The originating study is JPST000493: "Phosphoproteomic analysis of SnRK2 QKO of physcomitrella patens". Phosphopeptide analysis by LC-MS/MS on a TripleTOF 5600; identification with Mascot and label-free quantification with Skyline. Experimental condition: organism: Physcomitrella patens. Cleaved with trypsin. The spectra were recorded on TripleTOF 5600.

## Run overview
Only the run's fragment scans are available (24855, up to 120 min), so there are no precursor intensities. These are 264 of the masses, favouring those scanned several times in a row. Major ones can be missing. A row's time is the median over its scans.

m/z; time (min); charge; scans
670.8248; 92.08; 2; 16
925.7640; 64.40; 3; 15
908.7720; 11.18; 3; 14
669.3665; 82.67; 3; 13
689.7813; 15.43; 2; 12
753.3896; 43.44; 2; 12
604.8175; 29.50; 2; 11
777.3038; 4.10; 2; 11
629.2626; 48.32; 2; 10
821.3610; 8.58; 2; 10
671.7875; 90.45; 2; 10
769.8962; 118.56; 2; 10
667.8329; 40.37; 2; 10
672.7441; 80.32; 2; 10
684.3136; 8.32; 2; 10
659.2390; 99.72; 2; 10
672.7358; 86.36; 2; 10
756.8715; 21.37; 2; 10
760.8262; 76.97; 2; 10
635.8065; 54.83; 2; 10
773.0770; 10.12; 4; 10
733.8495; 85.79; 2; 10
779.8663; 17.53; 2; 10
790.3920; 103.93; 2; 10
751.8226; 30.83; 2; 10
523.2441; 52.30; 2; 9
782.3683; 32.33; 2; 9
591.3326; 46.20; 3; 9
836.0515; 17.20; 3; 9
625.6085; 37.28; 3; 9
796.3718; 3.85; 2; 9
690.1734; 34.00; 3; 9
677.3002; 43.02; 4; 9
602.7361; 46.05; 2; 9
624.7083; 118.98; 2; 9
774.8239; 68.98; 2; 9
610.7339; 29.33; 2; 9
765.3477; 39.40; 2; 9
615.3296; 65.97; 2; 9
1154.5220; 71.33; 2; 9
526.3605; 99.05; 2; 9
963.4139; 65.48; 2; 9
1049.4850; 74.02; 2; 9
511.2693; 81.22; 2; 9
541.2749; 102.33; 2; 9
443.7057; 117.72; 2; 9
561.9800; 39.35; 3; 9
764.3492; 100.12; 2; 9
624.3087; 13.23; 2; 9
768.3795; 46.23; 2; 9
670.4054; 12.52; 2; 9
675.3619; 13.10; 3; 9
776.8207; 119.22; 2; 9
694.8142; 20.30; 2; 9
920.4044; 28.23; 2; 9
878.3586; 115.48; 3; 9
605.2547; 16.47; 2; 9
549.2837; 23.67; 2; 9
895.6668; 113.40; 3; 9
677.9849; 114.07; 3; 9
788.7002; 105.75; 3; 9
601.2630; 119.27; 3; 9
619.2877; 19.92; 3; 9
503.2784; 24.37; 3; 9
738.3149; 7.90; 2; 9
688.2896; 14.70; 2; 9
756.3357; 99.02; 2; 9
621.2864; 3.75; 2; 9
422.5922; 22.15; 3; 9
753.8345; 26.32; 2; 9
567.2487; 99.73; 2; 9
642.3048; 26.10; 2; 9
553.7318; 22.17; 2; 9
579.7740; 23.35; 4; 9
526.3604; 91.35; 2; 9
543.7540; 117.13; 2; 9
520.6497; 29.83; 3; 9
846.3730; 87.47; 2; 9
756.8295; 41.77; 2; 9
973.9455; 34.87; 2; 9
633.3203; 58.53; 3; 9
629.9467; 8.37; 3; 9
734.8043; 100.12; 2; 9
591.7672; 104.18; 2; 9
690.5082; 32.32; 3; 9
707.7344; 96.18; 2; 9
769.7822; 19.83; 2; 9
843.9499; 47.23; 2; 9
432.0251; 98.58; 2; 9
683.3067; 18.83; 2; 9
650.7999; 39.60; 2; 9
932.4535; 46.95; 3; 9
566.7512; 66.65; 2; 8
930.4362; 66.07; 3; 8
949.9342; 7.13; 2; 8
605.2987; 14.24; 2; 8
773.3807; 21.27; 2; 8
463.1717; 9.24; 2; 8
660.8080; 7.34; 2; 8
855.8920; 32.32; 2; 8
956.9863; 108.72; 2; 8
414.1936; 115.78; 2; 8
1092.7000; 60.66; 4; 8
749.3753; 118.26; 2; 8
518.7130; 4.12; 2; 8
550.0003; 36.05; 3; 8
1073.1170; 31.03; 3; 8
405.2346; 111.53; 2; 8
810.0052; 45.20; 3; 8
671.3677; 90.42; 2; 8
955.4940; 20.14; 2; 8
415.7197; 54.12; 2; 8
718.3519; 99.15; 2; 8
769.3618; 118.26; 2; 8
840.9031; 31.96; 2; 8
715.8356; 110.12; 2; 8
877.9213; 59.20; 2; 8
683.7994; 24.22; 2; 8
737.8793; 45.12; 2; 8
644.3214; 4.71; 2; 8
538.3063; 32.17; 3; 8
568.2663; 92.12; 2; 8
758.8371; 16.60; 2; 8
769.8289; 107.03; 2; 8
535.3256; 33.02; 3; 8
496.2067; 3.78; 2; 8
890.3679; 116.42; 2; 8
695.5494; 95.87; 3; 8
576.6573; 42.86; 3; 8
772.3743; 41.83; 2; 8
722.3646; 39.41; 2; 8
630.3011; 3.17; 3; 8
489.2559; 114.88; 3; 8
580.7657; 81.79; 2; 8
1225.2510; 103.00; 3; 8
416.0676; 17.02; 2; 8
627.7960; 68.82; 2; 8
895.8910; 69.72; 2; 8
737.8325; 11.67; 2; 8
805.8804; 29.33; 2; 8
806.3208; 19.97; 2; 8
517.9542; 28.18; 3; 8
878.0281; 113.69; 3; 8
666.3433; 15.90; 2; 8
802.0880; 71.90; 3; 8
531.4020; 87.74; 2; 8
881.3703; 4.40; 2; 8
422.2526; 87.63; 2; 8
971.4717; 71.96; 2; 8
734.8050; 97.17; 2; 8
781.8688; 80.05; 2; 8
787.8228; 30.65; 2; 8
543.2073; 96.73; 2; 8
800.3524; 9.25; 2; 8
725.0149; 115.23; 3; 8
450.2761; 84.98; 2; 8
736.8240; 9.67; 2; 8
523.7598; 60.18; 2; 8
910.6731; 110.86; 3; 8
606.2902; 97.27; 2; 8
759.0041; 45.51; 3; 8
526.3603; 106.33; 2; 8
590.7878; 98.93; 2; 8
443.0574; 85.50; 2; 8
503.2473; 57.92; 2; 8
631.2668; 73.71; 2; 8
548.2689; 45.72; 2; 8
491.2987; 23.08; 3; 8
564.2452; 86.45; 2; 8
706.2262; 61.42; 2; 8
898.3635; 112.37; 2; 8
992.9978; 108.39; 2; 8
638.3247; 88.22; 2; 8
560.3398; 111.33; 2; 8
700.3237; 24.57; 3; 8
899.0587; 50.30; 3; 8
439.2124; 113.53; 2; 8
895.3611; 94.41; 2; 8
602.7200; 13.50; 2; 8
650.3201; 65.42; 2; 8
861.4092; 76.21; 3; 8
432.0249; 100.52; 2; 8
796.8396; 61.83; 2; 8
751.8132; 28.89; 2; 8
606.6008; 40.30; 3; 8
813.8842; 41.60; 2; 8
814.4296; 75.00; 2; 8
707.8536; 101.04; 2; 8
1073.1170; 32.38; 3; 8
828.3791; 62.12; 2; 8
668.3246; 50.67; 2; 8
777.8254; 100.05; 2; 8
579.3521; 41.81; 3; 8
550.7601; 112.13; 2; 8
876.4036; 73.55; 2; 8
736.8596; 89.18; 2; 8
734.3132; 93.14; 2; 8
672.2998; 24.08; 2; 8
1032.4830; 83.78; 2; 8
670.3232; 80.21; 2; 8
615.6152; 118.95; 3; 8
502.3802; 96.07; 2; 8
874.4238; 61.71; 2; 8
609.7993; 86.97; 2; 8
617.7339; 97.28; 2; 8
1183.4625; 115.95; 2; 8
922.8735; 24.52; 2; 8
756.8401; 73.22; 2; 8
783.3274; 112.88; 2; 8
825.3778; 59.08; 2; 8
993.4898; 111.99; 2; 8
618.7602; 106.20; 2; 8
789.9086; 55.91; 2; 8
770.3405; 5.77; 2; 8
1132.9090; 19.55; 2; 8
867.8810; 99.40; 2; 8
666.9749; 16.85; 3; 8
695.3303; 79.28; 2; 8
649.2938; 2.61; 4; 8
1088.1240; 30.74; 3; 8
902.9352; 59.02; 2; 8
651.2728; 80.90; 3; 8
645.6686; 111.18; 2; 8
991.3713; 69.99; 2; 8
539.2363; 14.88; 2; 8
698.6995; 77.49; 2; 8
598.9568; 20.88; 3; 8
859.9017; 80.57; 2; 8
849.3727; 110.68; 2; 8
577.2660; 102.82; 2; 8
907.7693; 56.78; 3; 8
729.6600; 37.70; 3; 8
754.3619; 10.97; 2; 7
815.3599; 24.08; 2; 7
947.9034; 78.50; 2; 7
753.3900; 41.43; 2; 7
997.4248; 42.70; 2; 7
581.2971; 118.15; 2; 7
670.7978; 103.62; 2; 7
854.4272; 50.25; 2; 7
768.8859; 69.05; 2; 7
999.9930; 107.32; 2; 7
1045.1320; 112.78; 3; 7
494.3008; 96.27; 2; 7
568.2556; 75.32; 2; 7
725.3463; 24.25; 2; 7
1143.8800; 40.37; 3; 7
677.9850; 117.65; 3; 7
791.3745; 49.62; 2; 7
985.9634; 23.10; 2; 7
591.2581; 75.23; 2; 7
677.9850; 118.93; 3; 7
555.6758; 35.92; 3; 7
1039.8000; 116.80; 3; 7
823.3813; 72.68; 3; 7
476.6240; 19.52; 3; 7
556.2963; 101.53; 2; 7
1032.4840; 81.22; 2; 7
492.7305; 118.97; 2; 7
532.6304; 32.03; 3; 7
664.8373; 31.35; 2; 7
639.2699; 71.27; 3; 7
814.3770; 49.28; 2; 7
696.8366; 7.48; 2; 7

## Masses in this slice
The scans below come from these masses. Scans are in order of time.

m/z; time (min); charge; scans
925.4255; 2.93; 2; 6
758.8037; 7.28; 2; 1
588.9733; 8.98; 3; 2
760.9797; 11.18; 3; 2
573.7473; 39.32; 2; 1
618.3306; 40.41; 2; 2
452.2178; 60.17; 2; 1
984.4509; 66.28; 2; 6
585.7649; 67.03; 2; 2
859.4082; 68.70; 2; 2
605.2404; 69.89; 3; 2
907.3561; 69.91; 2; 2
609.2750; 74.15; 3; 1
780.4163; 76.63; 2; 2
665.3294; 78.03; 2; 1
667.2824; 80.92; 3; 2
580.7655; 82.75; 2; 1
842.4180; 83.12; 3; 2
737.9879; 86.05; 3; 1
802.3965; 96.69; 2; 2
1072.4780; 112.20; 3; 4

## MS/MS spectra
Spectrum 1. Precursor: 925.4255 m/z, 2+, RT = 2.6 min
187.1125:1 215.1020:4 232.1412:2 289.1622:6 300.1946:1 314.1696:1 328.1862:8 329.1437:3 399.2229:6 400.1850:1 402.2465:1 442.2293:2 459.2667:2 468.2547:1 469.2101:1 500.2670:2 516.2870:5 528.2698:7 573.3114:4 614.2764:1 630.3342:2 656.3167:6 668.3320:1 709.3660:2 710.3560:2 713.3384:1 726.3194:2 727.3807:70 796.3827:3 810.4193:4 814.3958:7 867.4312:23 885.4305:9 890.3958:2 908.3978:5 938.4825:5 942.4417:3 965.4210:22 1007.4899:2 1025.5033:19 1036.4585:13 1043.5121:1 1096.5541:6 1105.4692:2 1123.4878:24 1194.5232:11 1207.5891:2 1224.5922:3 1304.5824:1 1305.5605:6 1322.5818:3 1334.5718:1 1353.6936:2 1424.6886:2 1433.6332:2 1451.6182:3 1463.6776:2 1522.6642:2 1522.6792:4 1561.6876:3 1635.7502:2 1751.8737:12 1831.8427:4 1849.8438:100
Top candidate: DVIAEQASAGT(ph)PGGGGLGGR, high, 99%
Marked peaks: b2 at 215.1020; y2 at 232.1412; y3 at 289.1622; a3 at 300.1946; int IAE at 314.1696; b3 at 328.1862; int AEQ at 329.1437; b4 at 399.2229; int AEQA at 400.1850; y4 at 402.2465; int IAEQ at 442.2293; y5 at 459.2667; y6 at 516.2870; b5 at 528.2698; y7 at 573.3114; y8 at 630.3342; b6 at 656.3167; y9-NH3 at 710.3560; y16^2 at 726.3194; y9 at 727.3807; b8-H2O at 796.3827; y10-H3PO4 at 810.4193; b8 at 814.3958; b9-H2O at 867.4312; b9 at 885.4305; y10-H2O at 890.3958; y10 at 908.3978; y12-H3PO4 at 938.4825; b10 at 942.4417; y11 at 965.4210; b11-H3PO4 at 1025.5033; y12 at 1036.4585; y14-H3PO4 at 1096.5541; b11-H2O at 1105.4692; y14 at 1194.5232; y15-H3PO4 at 1224.5922; y15-H2O at 1304.5824; y15-NH3 at 1305.5605; y15 at 1322.5818; b14 at 1334.5718; y17-H3PO4 at 1424.6886; y16-H2O at 1433.6332; y16 at 1451.6182; y17 at 1522.6642; b17 at 1561.6876; y18 at 1635.7502; precursor at 1849.8438

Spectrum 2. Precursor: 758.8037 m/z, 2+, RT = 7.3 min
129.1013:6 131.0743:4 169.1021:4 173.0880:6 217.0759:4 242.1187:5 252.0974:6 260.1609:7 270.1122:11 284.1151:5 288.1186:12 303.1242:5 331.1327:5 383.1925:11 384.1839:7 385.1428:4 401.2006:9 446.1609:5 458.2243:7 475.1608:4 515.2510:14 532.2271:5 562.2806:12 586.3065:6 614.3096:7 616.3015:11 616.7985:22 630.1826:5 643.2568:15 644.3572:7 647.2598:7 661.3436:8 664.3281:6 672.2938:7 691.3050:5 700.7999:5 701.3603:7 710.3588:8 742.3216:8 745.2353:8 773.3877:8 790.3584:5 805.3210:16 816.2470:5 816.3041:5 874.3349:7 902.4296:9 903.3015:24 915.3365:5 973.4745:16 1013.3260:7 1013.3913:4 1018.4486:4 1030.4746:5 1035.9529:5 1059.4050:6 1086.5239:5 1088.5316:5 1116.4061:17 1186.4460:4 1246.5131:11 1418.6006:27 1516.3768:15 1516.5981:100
Top candidate: (ac)-ASSLGGVSADAC(cam)S(ph)GR, fairly high, 90%
Marked peaks: b3-H2O at 270.1122; b3 at 288.1186; b4-H2O at 383.1925; b4 at 401.2006; b5 at 458.2243; b6 at 515.2510; y5-H3PO4 at 532.2271; b7 at 614.3096; y6-H3PO4 at 647.2598; b8 at 701.3603; y6 at 745.2353; y8-H3PO4 at 805.3210; y8 at 903.3015; y11-H3PO4 at 1018.4486; y10 at 1059.4050; y11 at 1116.4061

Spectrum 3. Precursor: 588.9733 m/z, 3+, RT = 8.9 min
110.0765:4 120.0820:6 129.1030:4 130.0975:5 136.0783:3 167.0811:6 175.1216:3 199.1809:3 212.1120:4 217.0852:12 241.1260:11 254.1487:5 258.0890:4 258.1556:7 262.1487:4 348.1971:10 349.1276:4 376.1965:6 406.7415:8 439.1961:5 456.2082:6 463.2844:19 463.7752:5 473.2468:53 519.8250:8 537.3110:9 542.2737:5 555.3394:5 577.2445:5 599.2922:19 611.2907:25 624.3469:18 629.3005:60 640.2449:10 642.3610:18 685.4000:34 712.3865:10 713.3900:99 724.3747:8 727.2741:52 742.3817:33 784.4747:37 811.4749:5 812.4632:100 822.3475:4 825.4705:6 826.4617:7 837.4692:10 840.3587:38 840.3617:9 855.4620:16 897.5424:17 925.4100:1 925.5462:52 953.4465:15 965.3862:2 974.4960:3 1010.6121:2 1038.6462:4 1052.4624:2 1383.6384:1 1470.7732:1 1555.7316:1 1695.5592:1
Top candidate: TRPVTSAVLLSS(ph)PNSR, high, 99%
Marked peaks: y1 at 175.1216; b2-NH3 at 241.1260; b2 at 258.1556; y2 at 262.1487; b7-H2O^2 at 348.1971; y3 at 376.1965; b8^2 at 406.7415; b9^2 at 463.2844; y4 at 473.2468; b10^2 at 519.8250; b5-H2O at 537.3110; y5-H3PO4 at 542.2737; b6-H2O at 624.3469; y6-H3PO4 at 629.3005; y5 at 640.2449; b6 at 642.3610; a7 at 685.4000; b7 at 713.3900; y6 at 727.2741; y7-H3PO4 at 742.3817; b8 at 812.4632; y7-H2O at 822.3475; y7 at 840.3617; y8-H3PO4 at 855.4620; b9 at 925.5462; y8 at 953.4465; b10 at 1038.6462

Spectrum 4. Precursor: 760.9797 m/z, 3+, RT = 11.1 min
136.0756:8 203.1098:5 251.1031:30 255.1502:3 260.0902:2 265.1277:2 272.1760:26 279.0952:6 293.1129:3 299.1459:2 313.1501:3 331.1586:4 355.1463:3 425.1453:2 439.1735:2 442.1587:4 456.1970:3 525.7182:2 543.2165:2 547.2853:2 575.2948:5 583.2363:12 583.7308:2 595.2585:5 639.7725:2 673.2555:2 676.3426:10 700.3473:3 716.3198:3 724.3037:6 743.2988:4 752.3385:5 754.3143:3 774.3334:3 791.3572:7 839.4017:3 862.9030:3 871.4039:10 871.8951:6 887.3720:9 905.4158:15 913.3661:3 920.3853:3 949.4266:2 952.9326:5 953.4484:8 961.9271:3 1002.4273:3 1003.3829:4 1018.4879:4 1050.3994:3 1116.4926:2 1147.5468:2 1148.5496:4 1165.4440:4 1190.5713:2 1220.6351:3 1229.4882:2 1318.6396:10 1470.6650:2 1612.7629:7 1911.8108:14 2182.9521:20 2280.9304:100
Top candidate: DYYEGERHDIGGDTSFS(ph)PR, fairly high, 95%
Marked peaks: imm(Y) at 136.0756; a2 at 251.1031; y2-NH3 at 255.1502; y2 at 272.1760; b2 at 279.0952; int YE at 293.1129; y3 at 439.1735; b3 at 442.1587; b8^2 at 525.7182; y5-H3PO4 at 575.2948; b9^2 at 583.2363; b10^2 at 639.7725; y6-H3PO4 at 676.3426; b13^2 at 754.3143; y6 at 774.3334; y7-H3PO4 at 791.3572; y16-H3PO4^2 at 871.4039; y9-H3PO4 at 905.4158; b7 at 913.3661; y16^2 at 920.3853; y17-H3PO4^2 at 952.9326; y9 at 1003.3829; y10-H3PO4 at 1018.4879; y10 at 1116.4926; b9 at 1165.4440; y15-H3PO4 at 1612.7629; b17-H3PO4 at 1911.8108; precursor at 2280.9304

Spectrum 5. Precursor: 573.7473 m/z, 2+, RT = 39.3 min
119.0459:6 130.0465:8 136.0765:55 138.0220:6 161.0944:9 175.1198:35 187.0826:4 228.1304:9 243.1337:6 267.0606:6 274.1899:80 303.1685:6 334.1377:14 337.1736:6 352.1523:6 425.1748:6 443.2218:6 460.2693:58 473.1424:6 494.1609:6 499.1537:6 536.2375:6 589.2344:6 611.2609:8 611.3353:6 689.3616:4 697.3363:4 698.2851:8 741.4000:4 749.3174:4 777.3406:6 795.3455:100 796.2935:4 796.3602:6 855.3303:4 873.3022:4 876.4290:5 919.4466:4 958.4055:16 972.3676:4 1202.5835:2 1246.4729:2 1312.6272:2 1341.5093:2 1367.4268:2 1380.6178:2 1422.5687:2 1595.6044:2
Top candidate: TSYPSC(triox)WVR, fairly high, 90%
Marked peaks: imm(Y) at 136.0765; a2 at 161.0944; y1 at 175.1198; y2 at 274.1899; b3-H2O at 334.1377; b3 at 352.1523; y3 at 460.2693; b5 at 536.2375; y4 at 611.2609; y5 at 698.2851; y6-H2O at 777.3406; y6 at 795.3455; b7 at 873.3022; y7 at 958.4055; b8 at 972.3676

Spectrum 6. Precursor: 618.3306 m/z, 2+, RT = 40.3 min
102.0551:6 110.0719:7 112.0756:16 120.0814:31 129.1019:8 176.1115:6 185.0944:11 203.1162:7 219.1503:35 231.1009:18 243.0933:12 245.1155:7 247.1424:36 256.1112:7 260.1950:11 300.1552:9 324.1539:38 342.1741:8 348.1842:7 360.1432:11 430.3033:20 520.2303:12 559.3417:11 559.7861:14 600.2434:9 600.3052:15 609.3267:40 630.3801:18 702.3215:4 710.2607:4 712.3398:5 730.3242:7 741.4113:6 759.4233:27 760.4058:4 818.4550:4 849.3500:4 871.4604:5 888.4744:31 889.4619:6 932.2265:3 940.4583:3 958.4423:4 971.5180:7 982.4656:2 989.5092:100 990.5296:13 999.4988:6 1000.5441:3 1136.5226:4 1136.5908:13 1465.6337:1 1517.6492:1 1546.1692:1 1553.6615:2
Top candidate: VFTEQ(deam)AEGILK, high, 99%
Marked peaks: imm(E) at 102.0551; imm(F) at 120.0814; y1-H2O at 129.1019; a2 at 219.1503; b2 at 247.1424; y2 at 260.1950; int EGI at 300.1552; y4 at 430.3033; y5 at 559.3417; y10-H2O^2 at 559.7861; precursor-H2O^2 at 609.3267; y6 at 630.3801; y7-H2O at 741.4113; y7 at 759.4233; y8 at 888.4744; b9-H2O at 958.4423; y9-H2O at 971.5180; y9 at 989.5092; y10 at 1136.5908

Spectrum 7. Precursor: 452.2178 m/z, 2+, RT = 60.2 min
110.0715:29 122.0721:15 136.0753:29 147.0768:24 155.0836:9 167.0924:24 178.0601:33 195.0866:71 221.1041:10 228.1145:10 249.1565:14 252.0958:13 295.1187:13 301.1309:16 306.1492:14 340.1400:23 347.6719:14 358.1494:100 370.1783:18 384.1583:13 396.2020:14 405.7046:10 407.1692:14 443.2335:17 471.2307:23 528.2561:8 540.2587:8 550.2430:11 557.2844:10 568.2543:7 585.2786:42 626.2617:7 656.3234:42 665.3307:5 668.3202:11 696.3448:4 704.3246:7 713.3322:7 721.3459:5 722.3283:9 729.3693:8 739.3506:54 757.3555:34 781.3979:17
Top candidate: GHYLNATAG, high, 99%
Marked peaks: imm(H) at 110.0715; imm(Y) at 136.0753; y2 at 147.0768; a2 at 167.0924; b2 at 195.0866; int HY at 301.1309; b3-H2O at 340.1400; b3 at 358.1494; b7-H2O^2 at 370.1783; b8-H2O^2 at 405.7046; b4 at 471.2307; int HYLN at 528.2561; a5 at 557.2844; b5-NH3 at 568.2543; b5 at 585.2786; b6 at 656.3234; a7 at 729.3693; b7-H2O at 739.3506; b7 at 757.3555

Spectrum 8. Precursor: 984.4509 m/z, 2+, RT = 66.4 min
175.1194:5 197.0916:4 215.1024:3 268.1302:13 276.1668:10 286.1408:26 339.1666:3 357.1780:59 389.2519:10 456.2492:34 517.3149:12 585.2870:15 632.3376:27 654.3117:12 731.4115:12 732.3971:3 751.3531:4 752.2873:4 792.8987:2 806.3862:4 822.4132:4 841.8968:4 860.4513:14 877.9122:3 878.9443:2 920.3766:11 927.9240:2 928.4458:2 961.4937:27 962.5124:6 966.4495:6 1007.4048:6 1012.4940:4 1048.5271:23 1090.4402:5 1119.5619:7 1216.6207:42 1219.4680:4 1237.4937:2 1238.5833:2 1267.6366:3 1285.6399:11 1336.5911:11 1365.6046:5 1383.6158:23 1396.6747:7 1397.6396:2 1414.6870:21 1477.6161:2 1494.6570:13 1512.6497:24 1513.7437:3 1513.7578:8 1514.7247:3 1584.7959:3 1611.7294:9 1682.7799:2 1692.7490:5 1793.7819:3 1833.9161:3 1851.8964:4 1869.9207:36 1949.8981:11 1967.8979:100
Top candidate: (ac)-ATAAVES(ph)PASTEVDQLTR, high, 99%
Marked peaks: y1 at 175.1194; b2-H2O at 197.0916; b2 at 215.1024; b3-H2O at 268.1302; y2 at 276.1668; b3 at 286.1408; b4-H2O at 339.1666; b4 at 357.1780; y3 at 389.2519; b5 at 456.2492; y4 at 517.3149; b6 at 585.2870; y5 at 632.3376; b7-H3PO4 at 654.3117; y6 at 731.4115; b8-H3PO4 at 751.3531; b7 at 752.2873; y15-H3PO4^2 at 792.8987; b9-H3PO4 at 822.4132; y15^2 at 841.8968; y7 at 860.4513; y17-H3PO4^2 at 878.9443; b9 at 920.3766; y17^2 at 927.9240; y8 at 961.4937; b10 at 1007.4048; y9 at 1048.5271; b11-H2O at 1090.4402; y10 at 1119.5619; y11 at 1216.6207; b12-H2O at 1219.4680; b12 at 1237.4937; b13-H3PO4 at 1238.5833; y12-H3PO4 at 1285.6399; b13 at 1336.5911; y12-H2O at 1365.6046; y12 at 1383.6158; y13-H3PO4 at 1414.6870; y13-H2O at 1494.6570; y13 at 1512.6497; y14-H3PO4 at 1513.7437; y15-H3PO4 at 1584.7959; y14 at 1611.7294; y15 at 1682.7799; b16 at 1692.7490; b17 at 1793.7819; precursor at 1967.8979

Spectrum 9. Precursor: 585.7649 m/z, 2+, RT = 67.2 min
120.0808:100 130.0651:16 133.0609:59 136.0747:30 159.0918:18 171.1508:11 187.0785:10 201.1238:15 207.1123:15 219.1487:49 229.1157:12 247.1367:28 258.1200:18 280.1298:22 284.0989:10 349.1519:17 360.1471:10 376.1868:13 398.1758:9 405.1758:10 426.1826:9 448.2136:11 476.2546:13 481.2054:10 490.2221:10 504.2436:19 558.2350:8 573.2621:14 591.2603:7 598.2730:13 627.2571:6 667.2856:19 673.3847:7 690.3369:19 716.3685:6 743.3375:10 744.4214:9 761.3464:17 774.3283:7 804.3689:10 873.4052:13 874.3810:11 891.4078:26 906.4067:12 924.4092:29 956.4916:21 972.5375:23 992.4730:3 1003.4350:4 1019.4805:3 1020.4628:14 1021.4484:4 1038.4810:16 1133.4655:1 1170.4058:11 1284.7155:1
Top candidate: FVEGAWNSFN, high, 99%
Marked peaks: imm(F) at 120.0808; y1 at 133.0609; imm(W) at 159.0918; a2 at 219.1487; y2 at 280.1298; y3-H2O at 349.1519; b3 at 376.1868; a5 at 476.2546; y4 at 481.2054; b5 at 504.2436; y5 at 667.2856; b7 at 804.3689; b8-NH3 at 874.3810; b8 at 891.4078; b9-H2O at 1020.4628; b9-NH3 at 1021.4484; b9 at 1038.4810

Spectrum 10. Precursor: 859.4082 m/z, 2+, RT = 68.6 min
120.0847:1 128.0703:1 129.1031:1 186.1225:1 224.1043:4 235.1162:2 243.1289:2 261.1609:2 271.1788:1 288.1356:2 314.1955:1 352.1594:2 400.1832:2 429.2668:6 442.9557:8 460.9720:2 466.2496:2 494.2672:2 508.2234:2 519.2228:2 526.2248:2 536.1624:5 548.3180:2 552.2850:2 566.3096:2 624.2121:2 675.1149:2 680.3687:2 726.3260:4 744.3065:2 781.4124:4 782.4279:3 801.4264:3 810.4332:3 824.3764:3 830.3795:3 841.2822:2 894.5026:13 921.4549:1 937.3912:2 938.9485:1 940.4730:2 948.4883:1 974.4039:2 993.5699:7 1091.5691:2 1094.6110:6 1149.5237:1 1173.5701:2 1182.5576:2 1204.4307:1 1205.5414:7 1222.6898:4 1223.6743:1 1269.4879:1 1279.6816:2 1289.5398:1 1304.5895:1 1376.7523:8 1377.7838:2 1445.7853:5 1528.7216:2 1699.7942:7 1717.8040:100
Top candidate: SSS(ph)PGQTVLTNHPSLL, medium, 65% / SS(ph)SPGQTVLTNHPSLL, very low, 15% / S(ph)SSPGQTVLTNHPSLL, very low, 15%
The fragments leave the site open.
Marked peaks, assuming the first: y4 at 429.2668; b6-H3PO4 at 526.2248; y5-H2O at 548.3180; b6 at 624.2121; y6 at 680.3687; b8-H3PO4 at 726.3260; y7 at 781.4124; precursor-H3PO4^2 at 810.4332; y8 at 894.5026; b9 at 937.3912; b10-H3PO4 at 940.4730; y9 at 993.5699; y10 at 1094.6110; y11 at 1222.6898; y12 at 1279.6816; b12 at 1289.5398; y13 at 1376.7523; y14-H3PO4 at 1445.7853; precursor at 1717.8040

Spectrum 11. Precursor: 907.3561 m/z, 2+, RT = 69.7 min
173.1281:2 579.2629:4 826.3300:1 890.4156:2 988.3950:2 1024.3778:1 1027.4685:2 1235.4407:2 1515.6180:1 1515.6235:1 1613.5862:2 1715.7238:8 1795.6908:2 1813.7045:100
Top candidate: TVDEDEHS(ph)EISSEEK, fairly high, 90%
Marked peaks: a2 at 173.1281; y5 at 579.2629; b7 at 826.3300; y8-H3PO4 at 890.4156; y8 at 988.3950; b9-H3PO4 at 1024.3778; y9-H3PO4 at 1027.4685; b10 at 1235.4407; y13-H3PO4 at 1515.6180; y13 at 1613.5862; precursor at 1813.7045

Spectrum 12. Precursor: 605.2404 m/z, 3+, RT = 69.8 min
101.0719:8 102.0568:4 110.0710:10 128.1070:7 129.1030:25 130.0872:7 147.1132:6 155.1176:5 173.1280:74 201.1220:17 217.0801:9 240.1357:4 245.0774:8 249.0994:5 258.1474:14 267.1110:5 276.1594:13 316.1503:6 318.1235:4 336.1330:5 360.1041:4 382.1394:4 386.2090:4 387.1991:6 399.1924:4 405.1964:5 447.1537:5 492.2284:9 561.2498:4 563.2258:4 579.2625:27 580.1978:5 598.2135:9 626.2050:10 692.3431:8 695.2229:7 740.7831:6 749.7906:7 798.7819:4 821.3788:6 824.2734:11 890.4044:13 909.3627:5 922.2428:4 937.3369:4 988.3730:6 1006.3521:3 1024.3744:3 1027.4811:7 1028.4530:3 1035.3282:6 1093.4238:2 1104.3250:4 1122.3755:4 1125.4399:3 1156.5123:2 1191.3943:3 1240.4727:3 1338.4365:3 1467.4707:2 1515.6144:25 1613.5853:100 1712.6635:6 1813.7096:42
The same neutral mass as scan 11, in a different charge state and at about the same time. The peaks in common include that scan's y5, y8 and y13.
Top candidate: TVDEDEHS(ph)EISSEEK, high, 99%
Marked peaks: imm(H) at 110.0710; y1-H2O at 129.1030; y1-NH3 at 130.0872; y1 at 147.1132; a2 at 173.1280; b2 at 201.1220; int SE at 217.0801; int DE at 245.0774; int EH-H2O at 249.0994; y2-H2O at 258.1474; int EH at 267.1110; y2 at 276.1594; b3 at 316.1503; int DED at 360.1041; y3 at 405.1964; y4 at 492.2284; y5-H2O at 561.2498; y9^2 at 563.2258; y5 at 579.2625; y6 at 692.3431; y12-H2O^2 at 740.7831; y12^2 at 749.7906; y13-NH3^2 at 798.7819; y7 at 821.3788; y8-H3PO4 at 890.4044; y8 at 988.3730; b9-H3PO4 at 1024.3744; y9-H3PO4 at 1027.4811; b9 at 1122.3755; y9 at 1125.4399; y10-H3PO4 at 1156.5123; y13-H3PO4 at 1515.6144; y13 at 1613.5853; y14 at 1712.6635; precursor at 1813.7096

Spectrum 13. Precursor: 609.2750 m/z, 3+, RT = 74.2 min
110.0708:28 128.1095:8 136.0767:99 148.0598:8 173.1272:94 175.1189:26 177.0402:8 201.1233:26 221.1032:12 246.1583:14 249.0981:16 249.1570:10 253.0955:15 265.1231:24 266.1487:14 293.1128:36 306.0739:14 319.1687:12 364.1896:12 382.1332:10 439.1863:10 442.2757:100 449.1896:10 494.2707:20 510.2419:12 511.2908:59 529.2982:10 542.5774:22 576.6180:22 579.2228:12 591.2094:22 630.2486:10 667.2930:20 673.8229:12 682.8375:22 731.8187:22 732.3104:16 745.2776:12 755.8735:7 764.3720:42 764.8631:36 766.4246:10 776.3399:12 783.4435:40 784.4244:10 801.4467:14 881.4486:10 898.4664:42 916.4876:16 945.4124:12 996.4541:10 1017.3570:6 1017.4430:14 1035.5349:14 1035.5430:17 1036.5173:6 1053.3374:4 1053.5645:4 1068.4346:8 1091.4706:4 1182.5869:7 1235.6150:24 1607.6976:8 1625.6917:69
Top candidate: SLYEAEHDGSKS(ph)PVAR, fairly high, 95%
Marked peaks: imm(H) at 110.0708; imm(Y) at 136.0767; a2 at 173.1272; y1 at 175.1189; b2 at 201.1233; y2 at 246.1583; int HD at 253.0955; int YE at 293.1128; b3 at 364.1896; int EHD at 382.1332; y4 at 442.2757; y5-H3PO4 at 511.2908; precursor-H3PO4^3 at 576.6180; y12^2 at 667.2930; y13-H3PO4^2 at 682.8375; y13^2 at 731.8187; y14-H3PO4^2 at 764.3720; y8-H3PO4 at 783.4435; y9-H3PO4 at 898.4664; b8 at 945.4124; y9 at 996.4541; y10-H3PO4 at 1035.5349; y12-H3PO4 at 1235.6150; y14-H2O at 1607.6976; y14 at 1625.6917

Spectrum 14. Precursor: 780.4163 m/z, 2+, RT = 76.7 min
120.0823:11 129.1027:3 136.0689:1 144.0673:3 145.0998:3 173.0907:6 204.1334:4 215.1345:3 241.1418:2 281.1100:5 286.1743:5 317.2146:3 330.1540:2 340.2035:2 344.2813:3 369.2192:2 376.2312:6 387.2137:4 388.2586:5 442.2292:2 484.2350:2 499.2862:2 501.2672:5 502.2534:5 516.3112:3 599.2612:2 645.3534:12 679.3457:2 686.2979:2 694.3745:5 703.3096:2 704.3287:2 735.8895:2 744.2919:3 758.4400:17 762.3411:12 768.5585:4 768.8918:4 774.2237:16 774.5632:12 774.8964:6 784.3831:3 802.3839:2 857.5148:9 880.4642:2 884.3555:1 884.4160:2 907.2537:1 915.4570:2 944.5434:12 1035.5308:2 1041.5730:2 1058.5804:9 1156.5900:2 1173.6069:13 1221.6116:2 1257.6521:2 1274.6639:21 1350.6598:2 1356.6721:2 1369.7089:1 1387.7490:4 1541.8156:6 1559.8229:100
Top candidate: TALTDNSVIEQALGK, high, 99%
Marked peaks: y1-H2O at 129.1027; a2 at 145.0998; b2 at 173.0907; y2 at 204.1334; b3 at 286.1743; y3 at 317.2146; b4-H2O at 369.2192; y4 at 388.2586; int IEQA at 442.2292; b5-H2O at 484.2350; y5-NH3 at 499.2862; b5 at 502.2534; y5 at 516.3112; b6-NH3 at 599.2612; y6 at 645.3534; b7-NH3 at 686.2979; y13^2 at 694.3745; y7 at 758.4400; b8-H2O at 784.3831; b8 at 802.3839; y8 at 857.5148; y9 at 944.5434; y10-NH3 at 1041.5730; y10 at 1058.5804; y11-NH3 at 1156.5900; y11 at 1173.6069; y12-NH3 at 1257.6521; y12 at 1274.6639; y13-H2O at 1369.7089; y13 at 1387.7490; precursor at 1559.8229

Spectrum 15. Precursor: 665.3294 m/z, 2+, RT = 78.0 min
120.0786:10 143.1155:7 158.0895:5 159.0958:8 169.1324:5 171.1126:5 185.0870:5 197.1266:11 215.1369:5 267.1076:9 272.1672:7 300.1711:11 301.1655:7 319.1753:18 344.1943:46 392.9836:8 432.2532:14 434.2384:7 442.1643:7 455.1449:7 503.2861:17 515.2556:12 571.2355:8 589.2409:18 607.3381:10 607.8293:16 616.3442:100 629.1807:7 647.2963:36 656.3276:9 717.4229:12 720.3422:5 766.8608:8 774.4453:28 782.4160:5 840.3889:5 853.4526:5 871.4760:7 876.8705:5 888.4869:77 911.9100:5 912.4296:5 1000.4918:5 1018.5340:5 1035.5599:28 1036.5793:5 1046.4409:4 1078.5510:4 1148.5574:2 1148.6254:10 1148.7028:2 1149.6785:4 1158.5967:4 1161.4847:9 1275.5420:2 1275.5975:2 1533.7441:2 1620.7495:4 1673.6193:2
Top candidate: T(ph)LFNGTLALSGR, high, 99%
Marked peaks: imm(F) at 120.0786; y1-NH3 at 158.0895; b2-H3PO4 at 197.1266; int TL at 215.1369; a2 at 267.1076; y3-H2O at 301.1655; y3 at 319.1753; b3-H3PO4 at 344.1943; y4 at 432.2532; y5 at 503.2861; b5-H3PO4 at 515.2556; precursor-H3PO4^2 at 616.3442; precursor-H2O^2 at 656.3276; y7 at 717.4229; y8 at 774.4453; y9-NH3 at 871.4760; y9 at 888.4869; y10-NH3 at 1018.5340; y10 at 1035.5599; y11 at 1148.6254

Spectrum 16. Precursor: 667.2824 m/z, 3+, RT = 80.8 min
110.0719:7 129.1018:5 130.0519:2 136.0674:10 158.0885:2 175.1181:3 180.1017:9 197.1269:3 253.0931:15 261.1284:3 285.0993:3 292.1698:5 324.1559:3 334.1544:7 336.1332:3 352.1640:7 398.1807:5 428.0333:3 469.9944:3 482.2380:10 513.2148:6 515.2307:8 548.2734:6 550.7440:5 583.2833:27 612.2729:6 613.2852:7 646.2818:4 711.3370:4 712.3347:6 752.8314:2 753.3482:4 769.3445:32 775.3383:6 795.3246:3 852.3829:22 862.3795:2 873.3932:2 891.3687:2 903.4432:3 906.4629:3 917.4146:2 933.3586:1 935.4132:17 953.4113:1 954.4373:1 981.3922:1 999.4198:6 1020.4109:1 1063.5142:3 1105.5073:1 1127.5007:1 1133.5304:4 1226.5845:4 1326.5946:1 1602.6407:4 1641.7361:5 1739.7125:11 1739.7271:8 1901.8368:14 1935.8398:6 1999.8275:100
Top candidate: LM(ox)HDVYKM(ox)T(ph)GETGSYR, high, 99%
Marked peaks: imm(H) at 110.0719; y1 at 175.1181; b2-CH4SO at 197.1269; b2 at 261.1284; int HDV at 352.1640; b3 at 398.1807; y4 at 482.2380; b4 at 513.2148; y5 at 583.2833; b5 at 612.2729; y6 at 712.3347; y13-H3PO4^2 at 752.8314; y7 at 769.3445; b6 at 775.3383; y8-H3PO4 at 852.3829; b7 at 903.4432; y9-H3PO4 at 999.4198; y10-H3PO4 at 1127.5007; b9-H3PO4 at 1133.5304; y13 at 1602.6407; y14-H3PO4 at 1641.7361; y14 at 1739.7125; precursor at 1999.8275

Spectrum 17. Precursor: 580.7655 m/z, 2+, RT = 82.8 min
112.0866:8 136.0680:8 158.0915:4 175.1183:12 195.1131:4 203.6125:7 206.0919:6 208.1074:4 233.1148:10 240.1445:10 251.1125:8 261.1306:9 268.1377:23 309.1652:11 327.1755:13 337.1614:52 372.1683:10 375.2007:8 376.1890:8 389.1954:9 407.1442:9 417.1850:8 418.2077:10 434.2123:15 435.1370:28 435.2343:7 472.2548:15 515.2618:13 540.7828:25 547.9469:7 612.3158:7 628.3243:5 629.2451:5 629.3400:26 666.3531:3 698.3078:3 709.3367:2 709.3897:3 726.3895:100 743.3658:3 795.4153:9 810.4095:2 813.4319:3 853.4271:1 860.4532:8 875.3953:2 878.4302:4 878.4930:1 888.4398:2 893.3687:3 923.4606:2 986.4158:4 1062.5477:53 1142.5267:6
Top candidate: (pyro)-QRS(ph)PPPPYR, high, 99%
Marked peaks: imm(R-NH3) at 112.0866; y1-NH3 at 158.0915; y1 at 175.1183; int PP at 195.1131; a2 at 240.1445; b2-NH3 at 251.1125; b2 at 268.1377; b3-H3PO4 at 337.1614; a3 at 407.1442; y3-NH3 at 418.2077; b4-H3PO4 at 434.2123; b3 at 435.1370; y3 at 435.2343; y4-NH3 at 515.2618; y5-NH3 at 612.3158; b6-H3PO4 at 628.3243; b5 at 629.2451; y5 at 629.3400; y6 at 726.3895; y7-H3PO4 at 795.4153; b8-H3PO4 at 888.4398; b8 at 986.4158

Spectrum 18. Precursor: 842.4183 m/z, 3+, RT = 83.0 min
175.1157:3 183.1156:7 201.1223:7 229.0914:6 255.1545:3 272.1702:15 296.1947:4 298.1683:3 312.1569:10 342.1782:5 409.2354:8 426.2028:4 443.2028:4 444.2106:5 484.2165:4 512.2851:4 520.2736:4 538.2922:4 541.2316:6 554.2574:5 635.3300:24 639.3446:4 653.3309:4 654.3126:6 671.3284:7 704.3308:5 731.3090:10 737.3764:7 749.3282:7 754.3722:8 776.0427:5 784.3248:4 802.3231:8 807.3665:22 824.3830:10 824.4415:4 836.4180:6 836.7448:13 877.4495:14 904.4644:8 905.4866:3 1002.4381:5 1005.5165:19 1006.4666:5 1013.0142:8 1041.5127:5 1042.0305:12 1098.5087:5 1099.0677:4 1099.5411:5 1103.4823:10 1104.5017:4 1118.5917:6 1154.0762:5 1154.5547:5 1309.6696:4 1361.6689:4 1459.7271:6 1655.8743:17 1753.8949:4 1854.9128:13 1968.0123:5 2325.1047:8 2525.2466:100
Top candidate: VTENGGLTPVVNQLTSLS(ph)PEHPR, high, 98%
Marked peaks: y1 at 175.1157; b2-H2O at 183.1156; b2 at 201.1223; int NGG at 229.0914; y2 at 272.1702; int PVV at 296.1947; b3-H2O at 312.1569; int VNQ at 342.1782; y3 at 409.2354; b4-H2O at 426.2028; b4 at 444.2106; b6-NH3 at 541.2316; y5 at 635.3300; b7-H2O at 653.3309; b7-NH3 at 654.3126; b7 at 671.3284; b8-H2O at 754.3722; y6-H2O at 784.3248; y6 at 802.3231; precursor-H2O^3 at 836.4180; precursor-NH3^3 at 836.7448; y15^2 at 877.4495; y8-H3PO4 at 904.4644; y8 at 1002.4381; y9-H3PO4 at 1005.5165; y18^2 at 1013.0142; y19^2 at 1041.5127; y9 at 1103.4823; y10-H3PO4 at 1118.5917; y21-H2O^2 at 1154.0762; y21-NH3^2 at 1154.5547; b13 at 1309.6696; y15-H3PO4 at 1655.8743; y15 at 1753.8949; y16 at 1854.9128; y17 at 1968.0123; y21 at 2325.1047; precursor at 2525.2466

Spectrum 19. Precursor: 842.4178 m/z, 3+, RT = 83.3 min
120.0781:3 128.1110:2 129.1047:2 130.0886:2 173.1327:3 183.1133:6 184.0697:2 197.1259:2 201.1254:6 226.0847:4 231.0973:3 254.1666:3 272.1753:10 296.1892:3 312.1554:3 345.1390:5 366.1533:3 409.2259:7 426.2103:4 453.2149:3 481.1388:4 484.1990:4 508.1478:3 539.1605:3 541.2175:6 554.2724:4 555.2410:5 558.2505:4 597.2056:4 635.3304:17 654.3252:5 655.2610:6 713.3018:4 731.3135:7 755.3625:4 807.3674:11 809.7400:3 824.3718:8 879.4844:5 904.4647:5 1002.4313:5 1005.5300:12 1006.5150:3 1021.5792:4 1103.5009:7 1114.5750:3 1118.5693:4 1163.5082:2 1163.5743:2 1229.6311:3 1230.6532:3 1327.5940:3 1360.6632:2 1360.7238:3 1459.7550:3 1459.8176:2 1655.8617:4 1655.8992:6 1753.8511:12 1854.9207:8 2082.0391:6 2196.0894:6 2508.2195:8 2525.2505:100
The same precursor as scan 18 and at about the same time. Shared peaks include scan 18's b2, y2, y3, y5, y8, y9 and y16.
Top candidate: VTENGGLTPVVNQLTSLS(ph)PEHPR, fairly high, 85% / VTENGGLTPVVNQLTS(ph)LSPEHPR, very low, 15%
The fragments leave the site open.
Marked peaks, assuming the first: b2-H2O at 183.1133; b2 at 201.1254; y2 at 272.1753; b3-H2O at 312.1554; int TEN at 345.1390; y3 at 409.2259; b5-NH3 at 484.1990; b6-NH3 at 541.2175; b6 at 558.2505; y5 at 635.3304; b8-NH3 at 755.3625; y8-H3PO4 at 904.4647; y8 at 1002.4313; y9-H3PO4 at 1005.5300; y9 at 1103.5009; y11-NH3 at 1327.5940; y12-H3PO4 at 1360.7238; y13-H3PO4 at 1459.7550; y15-H3PO4 at 1655.8992; y15 at 1753.8511; y16 at 1854.9207; y19 at 2082.0391; y20 at 2196.0894; precursor at 2525.2505

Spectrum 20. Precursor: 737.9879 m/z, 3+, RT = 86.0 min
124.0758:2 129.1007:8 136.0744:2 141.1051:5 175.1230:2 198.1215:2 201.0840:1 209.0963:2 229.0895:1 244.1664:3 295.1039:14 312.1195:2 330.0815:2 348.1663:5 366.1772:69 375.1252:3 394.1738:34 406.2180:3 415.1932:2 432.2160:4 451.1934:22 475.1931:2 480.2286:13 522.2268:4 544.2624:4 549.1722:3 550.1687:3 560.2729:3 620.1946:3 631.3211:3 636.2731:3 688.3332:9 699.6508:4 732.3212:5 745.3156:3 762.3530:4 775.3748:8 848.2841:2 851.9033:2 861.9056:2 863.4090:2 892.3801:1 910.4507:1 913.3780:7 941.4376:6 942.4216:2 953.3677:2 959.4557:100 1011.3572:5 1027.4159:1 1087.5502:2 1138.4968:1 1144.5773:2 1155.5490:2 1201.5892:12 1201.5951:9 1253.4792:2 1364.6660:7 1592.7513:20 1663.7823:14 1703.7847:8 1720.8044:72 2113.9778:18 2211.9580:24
Top candidate: (pyro)-QGGS(ph)VGANNYGGKPSSGAQAGER, high, 99%
Marked peaks: imm(Y) at 136.0744; b4-H3PO4 at 295.1039; b5-H3PO4 at 394.1738; y4-NH3 at 415.1932; y4 at 432.2160; b6-H3PO4 at 451.1934; y10^2 at 480.2286; b7-H3PO4 at 522.2268; b6 at 549.1722; y5 at 560.2729; y6 at 631.3211; b8-H3PO4 at 636.2731; y7 at 688.3332; precursor-NH3^3 at 732.3212; y8 at 775.3748; b9 at 848.2841; y18-H2O^2 at 851.9033; y19^2 at 910.4507; b10-H3PO4 at 913.3780; y10-H2O at 941.4376; y10-NH3 at 942.4216; y10 at 959.4557; b10 at 1011.3572; b12-H3PO4 at 1027.4159; y11 at 1087.5502; y12 at 1144.5773; y13 at 1201.5892; b13 at 1253.4792; y14 at 1364.6660; y16 at 1592.7513; y17 at 1663.7823; y18-NH3 at 1703.7847; y18 at 1720.8044; precursor at 2211.9580

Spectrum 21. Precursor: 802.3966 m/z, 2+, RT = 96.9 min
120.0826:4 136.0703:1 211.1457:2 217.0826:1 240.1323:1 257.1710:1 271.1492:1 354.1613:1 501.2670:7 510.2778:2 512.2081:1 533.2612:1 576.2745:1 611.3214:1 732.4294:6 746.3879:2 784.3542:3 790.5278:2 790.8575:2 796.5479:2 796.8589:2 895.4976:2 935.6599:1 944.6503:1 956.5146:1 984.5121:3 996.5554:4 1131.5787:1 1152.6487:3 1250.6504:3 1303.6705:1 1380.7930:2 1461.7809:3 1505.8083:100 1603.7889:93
Top candidate: (ac)-T(ph)IDRTYPIFTVR, fairly high, 90%
Marked peaks: imm(F) at 120.0826; b3-H3PO4 at 354.1613; b5-H3PO4 at 611.3214; y6 at 732.4294; y7 at 895.4976; b8-H3PO4 at 984.5121; y8 at 996.5554; b9-H3PO4 at 1131.5787; y9 at 1152.6487; y10-NH3 at 1250.6504; precursor at 1603.7889

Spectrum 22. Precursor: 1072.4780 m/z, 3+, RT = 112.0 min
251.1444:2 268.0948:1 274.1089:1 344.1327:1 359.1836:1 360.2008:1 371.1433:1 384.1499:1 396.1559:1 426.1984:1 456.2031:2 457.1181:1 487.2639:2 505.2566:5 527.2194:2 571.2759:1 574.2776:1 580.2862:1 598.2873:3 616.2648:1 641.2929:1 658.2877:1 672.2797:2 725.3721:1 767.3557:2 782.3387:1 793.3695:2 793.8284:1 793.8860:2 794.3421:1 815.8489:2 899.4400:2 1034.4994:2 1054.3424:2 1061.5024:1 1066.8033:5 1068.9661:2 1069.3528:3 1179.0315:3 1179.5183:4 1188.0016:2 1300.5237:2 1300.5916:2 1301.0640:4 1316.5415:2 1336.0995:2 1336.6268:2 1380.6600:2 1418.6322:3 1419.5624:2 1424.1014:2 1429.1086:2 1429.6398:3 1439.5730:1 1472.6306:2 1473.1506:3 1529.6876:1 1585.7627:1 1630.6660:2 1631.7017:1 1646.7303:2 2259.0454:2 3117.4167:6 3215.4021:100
Top candidate: ASISGEAGGEPHLHQNPDGTTSTEGIS(ph)PSSSK, medium, 75% / ASISGEAGGEPHLHQNPDGTTS(ph)TEGISPSSSK, very low, 5%
The fragments leave the site open.
Marked peaks, assuming the first: y5 at 505.2566; y6-H3PO4 at 574.2776; b7-H2O at 598.2873; y13-H2O^2 at 672.2797; b16^2 at 793.3695; y16^2 at 815.8489; y11-H3PO4 at 1061.5024; precursor-NH3^3 at 1066.8033; y22^2 at 1179.0315; y25^2 at 1300.5916; y26^2 at 1336.0995; y14 at 1418.6322; y28^2 at 1429.1086; y29^2 at 1472.6306; b16 at 1585.7627; y16 at 1630.6660; y17-H3PO4 at 1646.7303; y22-H3PO4 at 2259.0454

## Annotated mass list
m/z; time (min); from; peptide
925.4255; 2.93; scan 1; DVIAEQASAGT(ph)PGGGGLGGR
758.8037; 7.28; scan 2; (ac)-ASSLGGVSADAC(cam)S(ph)GR
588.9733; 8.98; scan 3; TRPVTSAVLLSS(ph)PNSR
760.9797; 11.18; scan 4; DYYEGERHDIGGDTSFS(ph)PR
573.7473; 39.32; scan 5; TSYPSC(triox)WVR
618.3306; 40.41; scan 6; VFTEQ(deam)AEGILK
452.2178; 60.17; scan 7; GHYLNATAG
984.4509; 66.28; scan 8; (ac)-ATAAVES(ph)PASTEVDQLTR
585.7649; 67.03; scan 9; FVEGAWNSFN
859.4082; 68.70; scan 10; SSS(ph)PGQTVLTNHPSLL (site uncertain)
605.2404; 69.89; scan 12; TVDEDEHS(ph)EISSEEK
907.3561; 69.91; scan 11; TVDEDEHS(ph)EISSEEK
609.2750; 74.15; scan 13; SLYEAEHDGSKS(ph)PVAR
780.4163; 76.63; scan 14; TALTDNSVIEQALGK
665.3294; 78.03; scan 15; T(ph)LFNGTLALSGR
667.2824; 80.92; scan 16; LM(ox)HDVYKM(ox)T(ph)GETGSYR
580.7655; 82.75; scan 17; (pyro)-QRS(ph)PPPPYR
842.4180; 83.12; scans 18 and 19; VTENGGLTPVVNQLTSLS(ph)PEHPR
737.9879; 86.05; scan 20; (pyro)-QGGS(ph)VGANNYGGKPSSGAQAGER
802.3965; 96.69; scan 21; (ac)-T(ph)IDRTYPIFTVR
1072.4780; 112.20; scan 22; ASISGEAGGEPHLHQNPDGTTSTEGIS(ph)PSSSK (uncertain)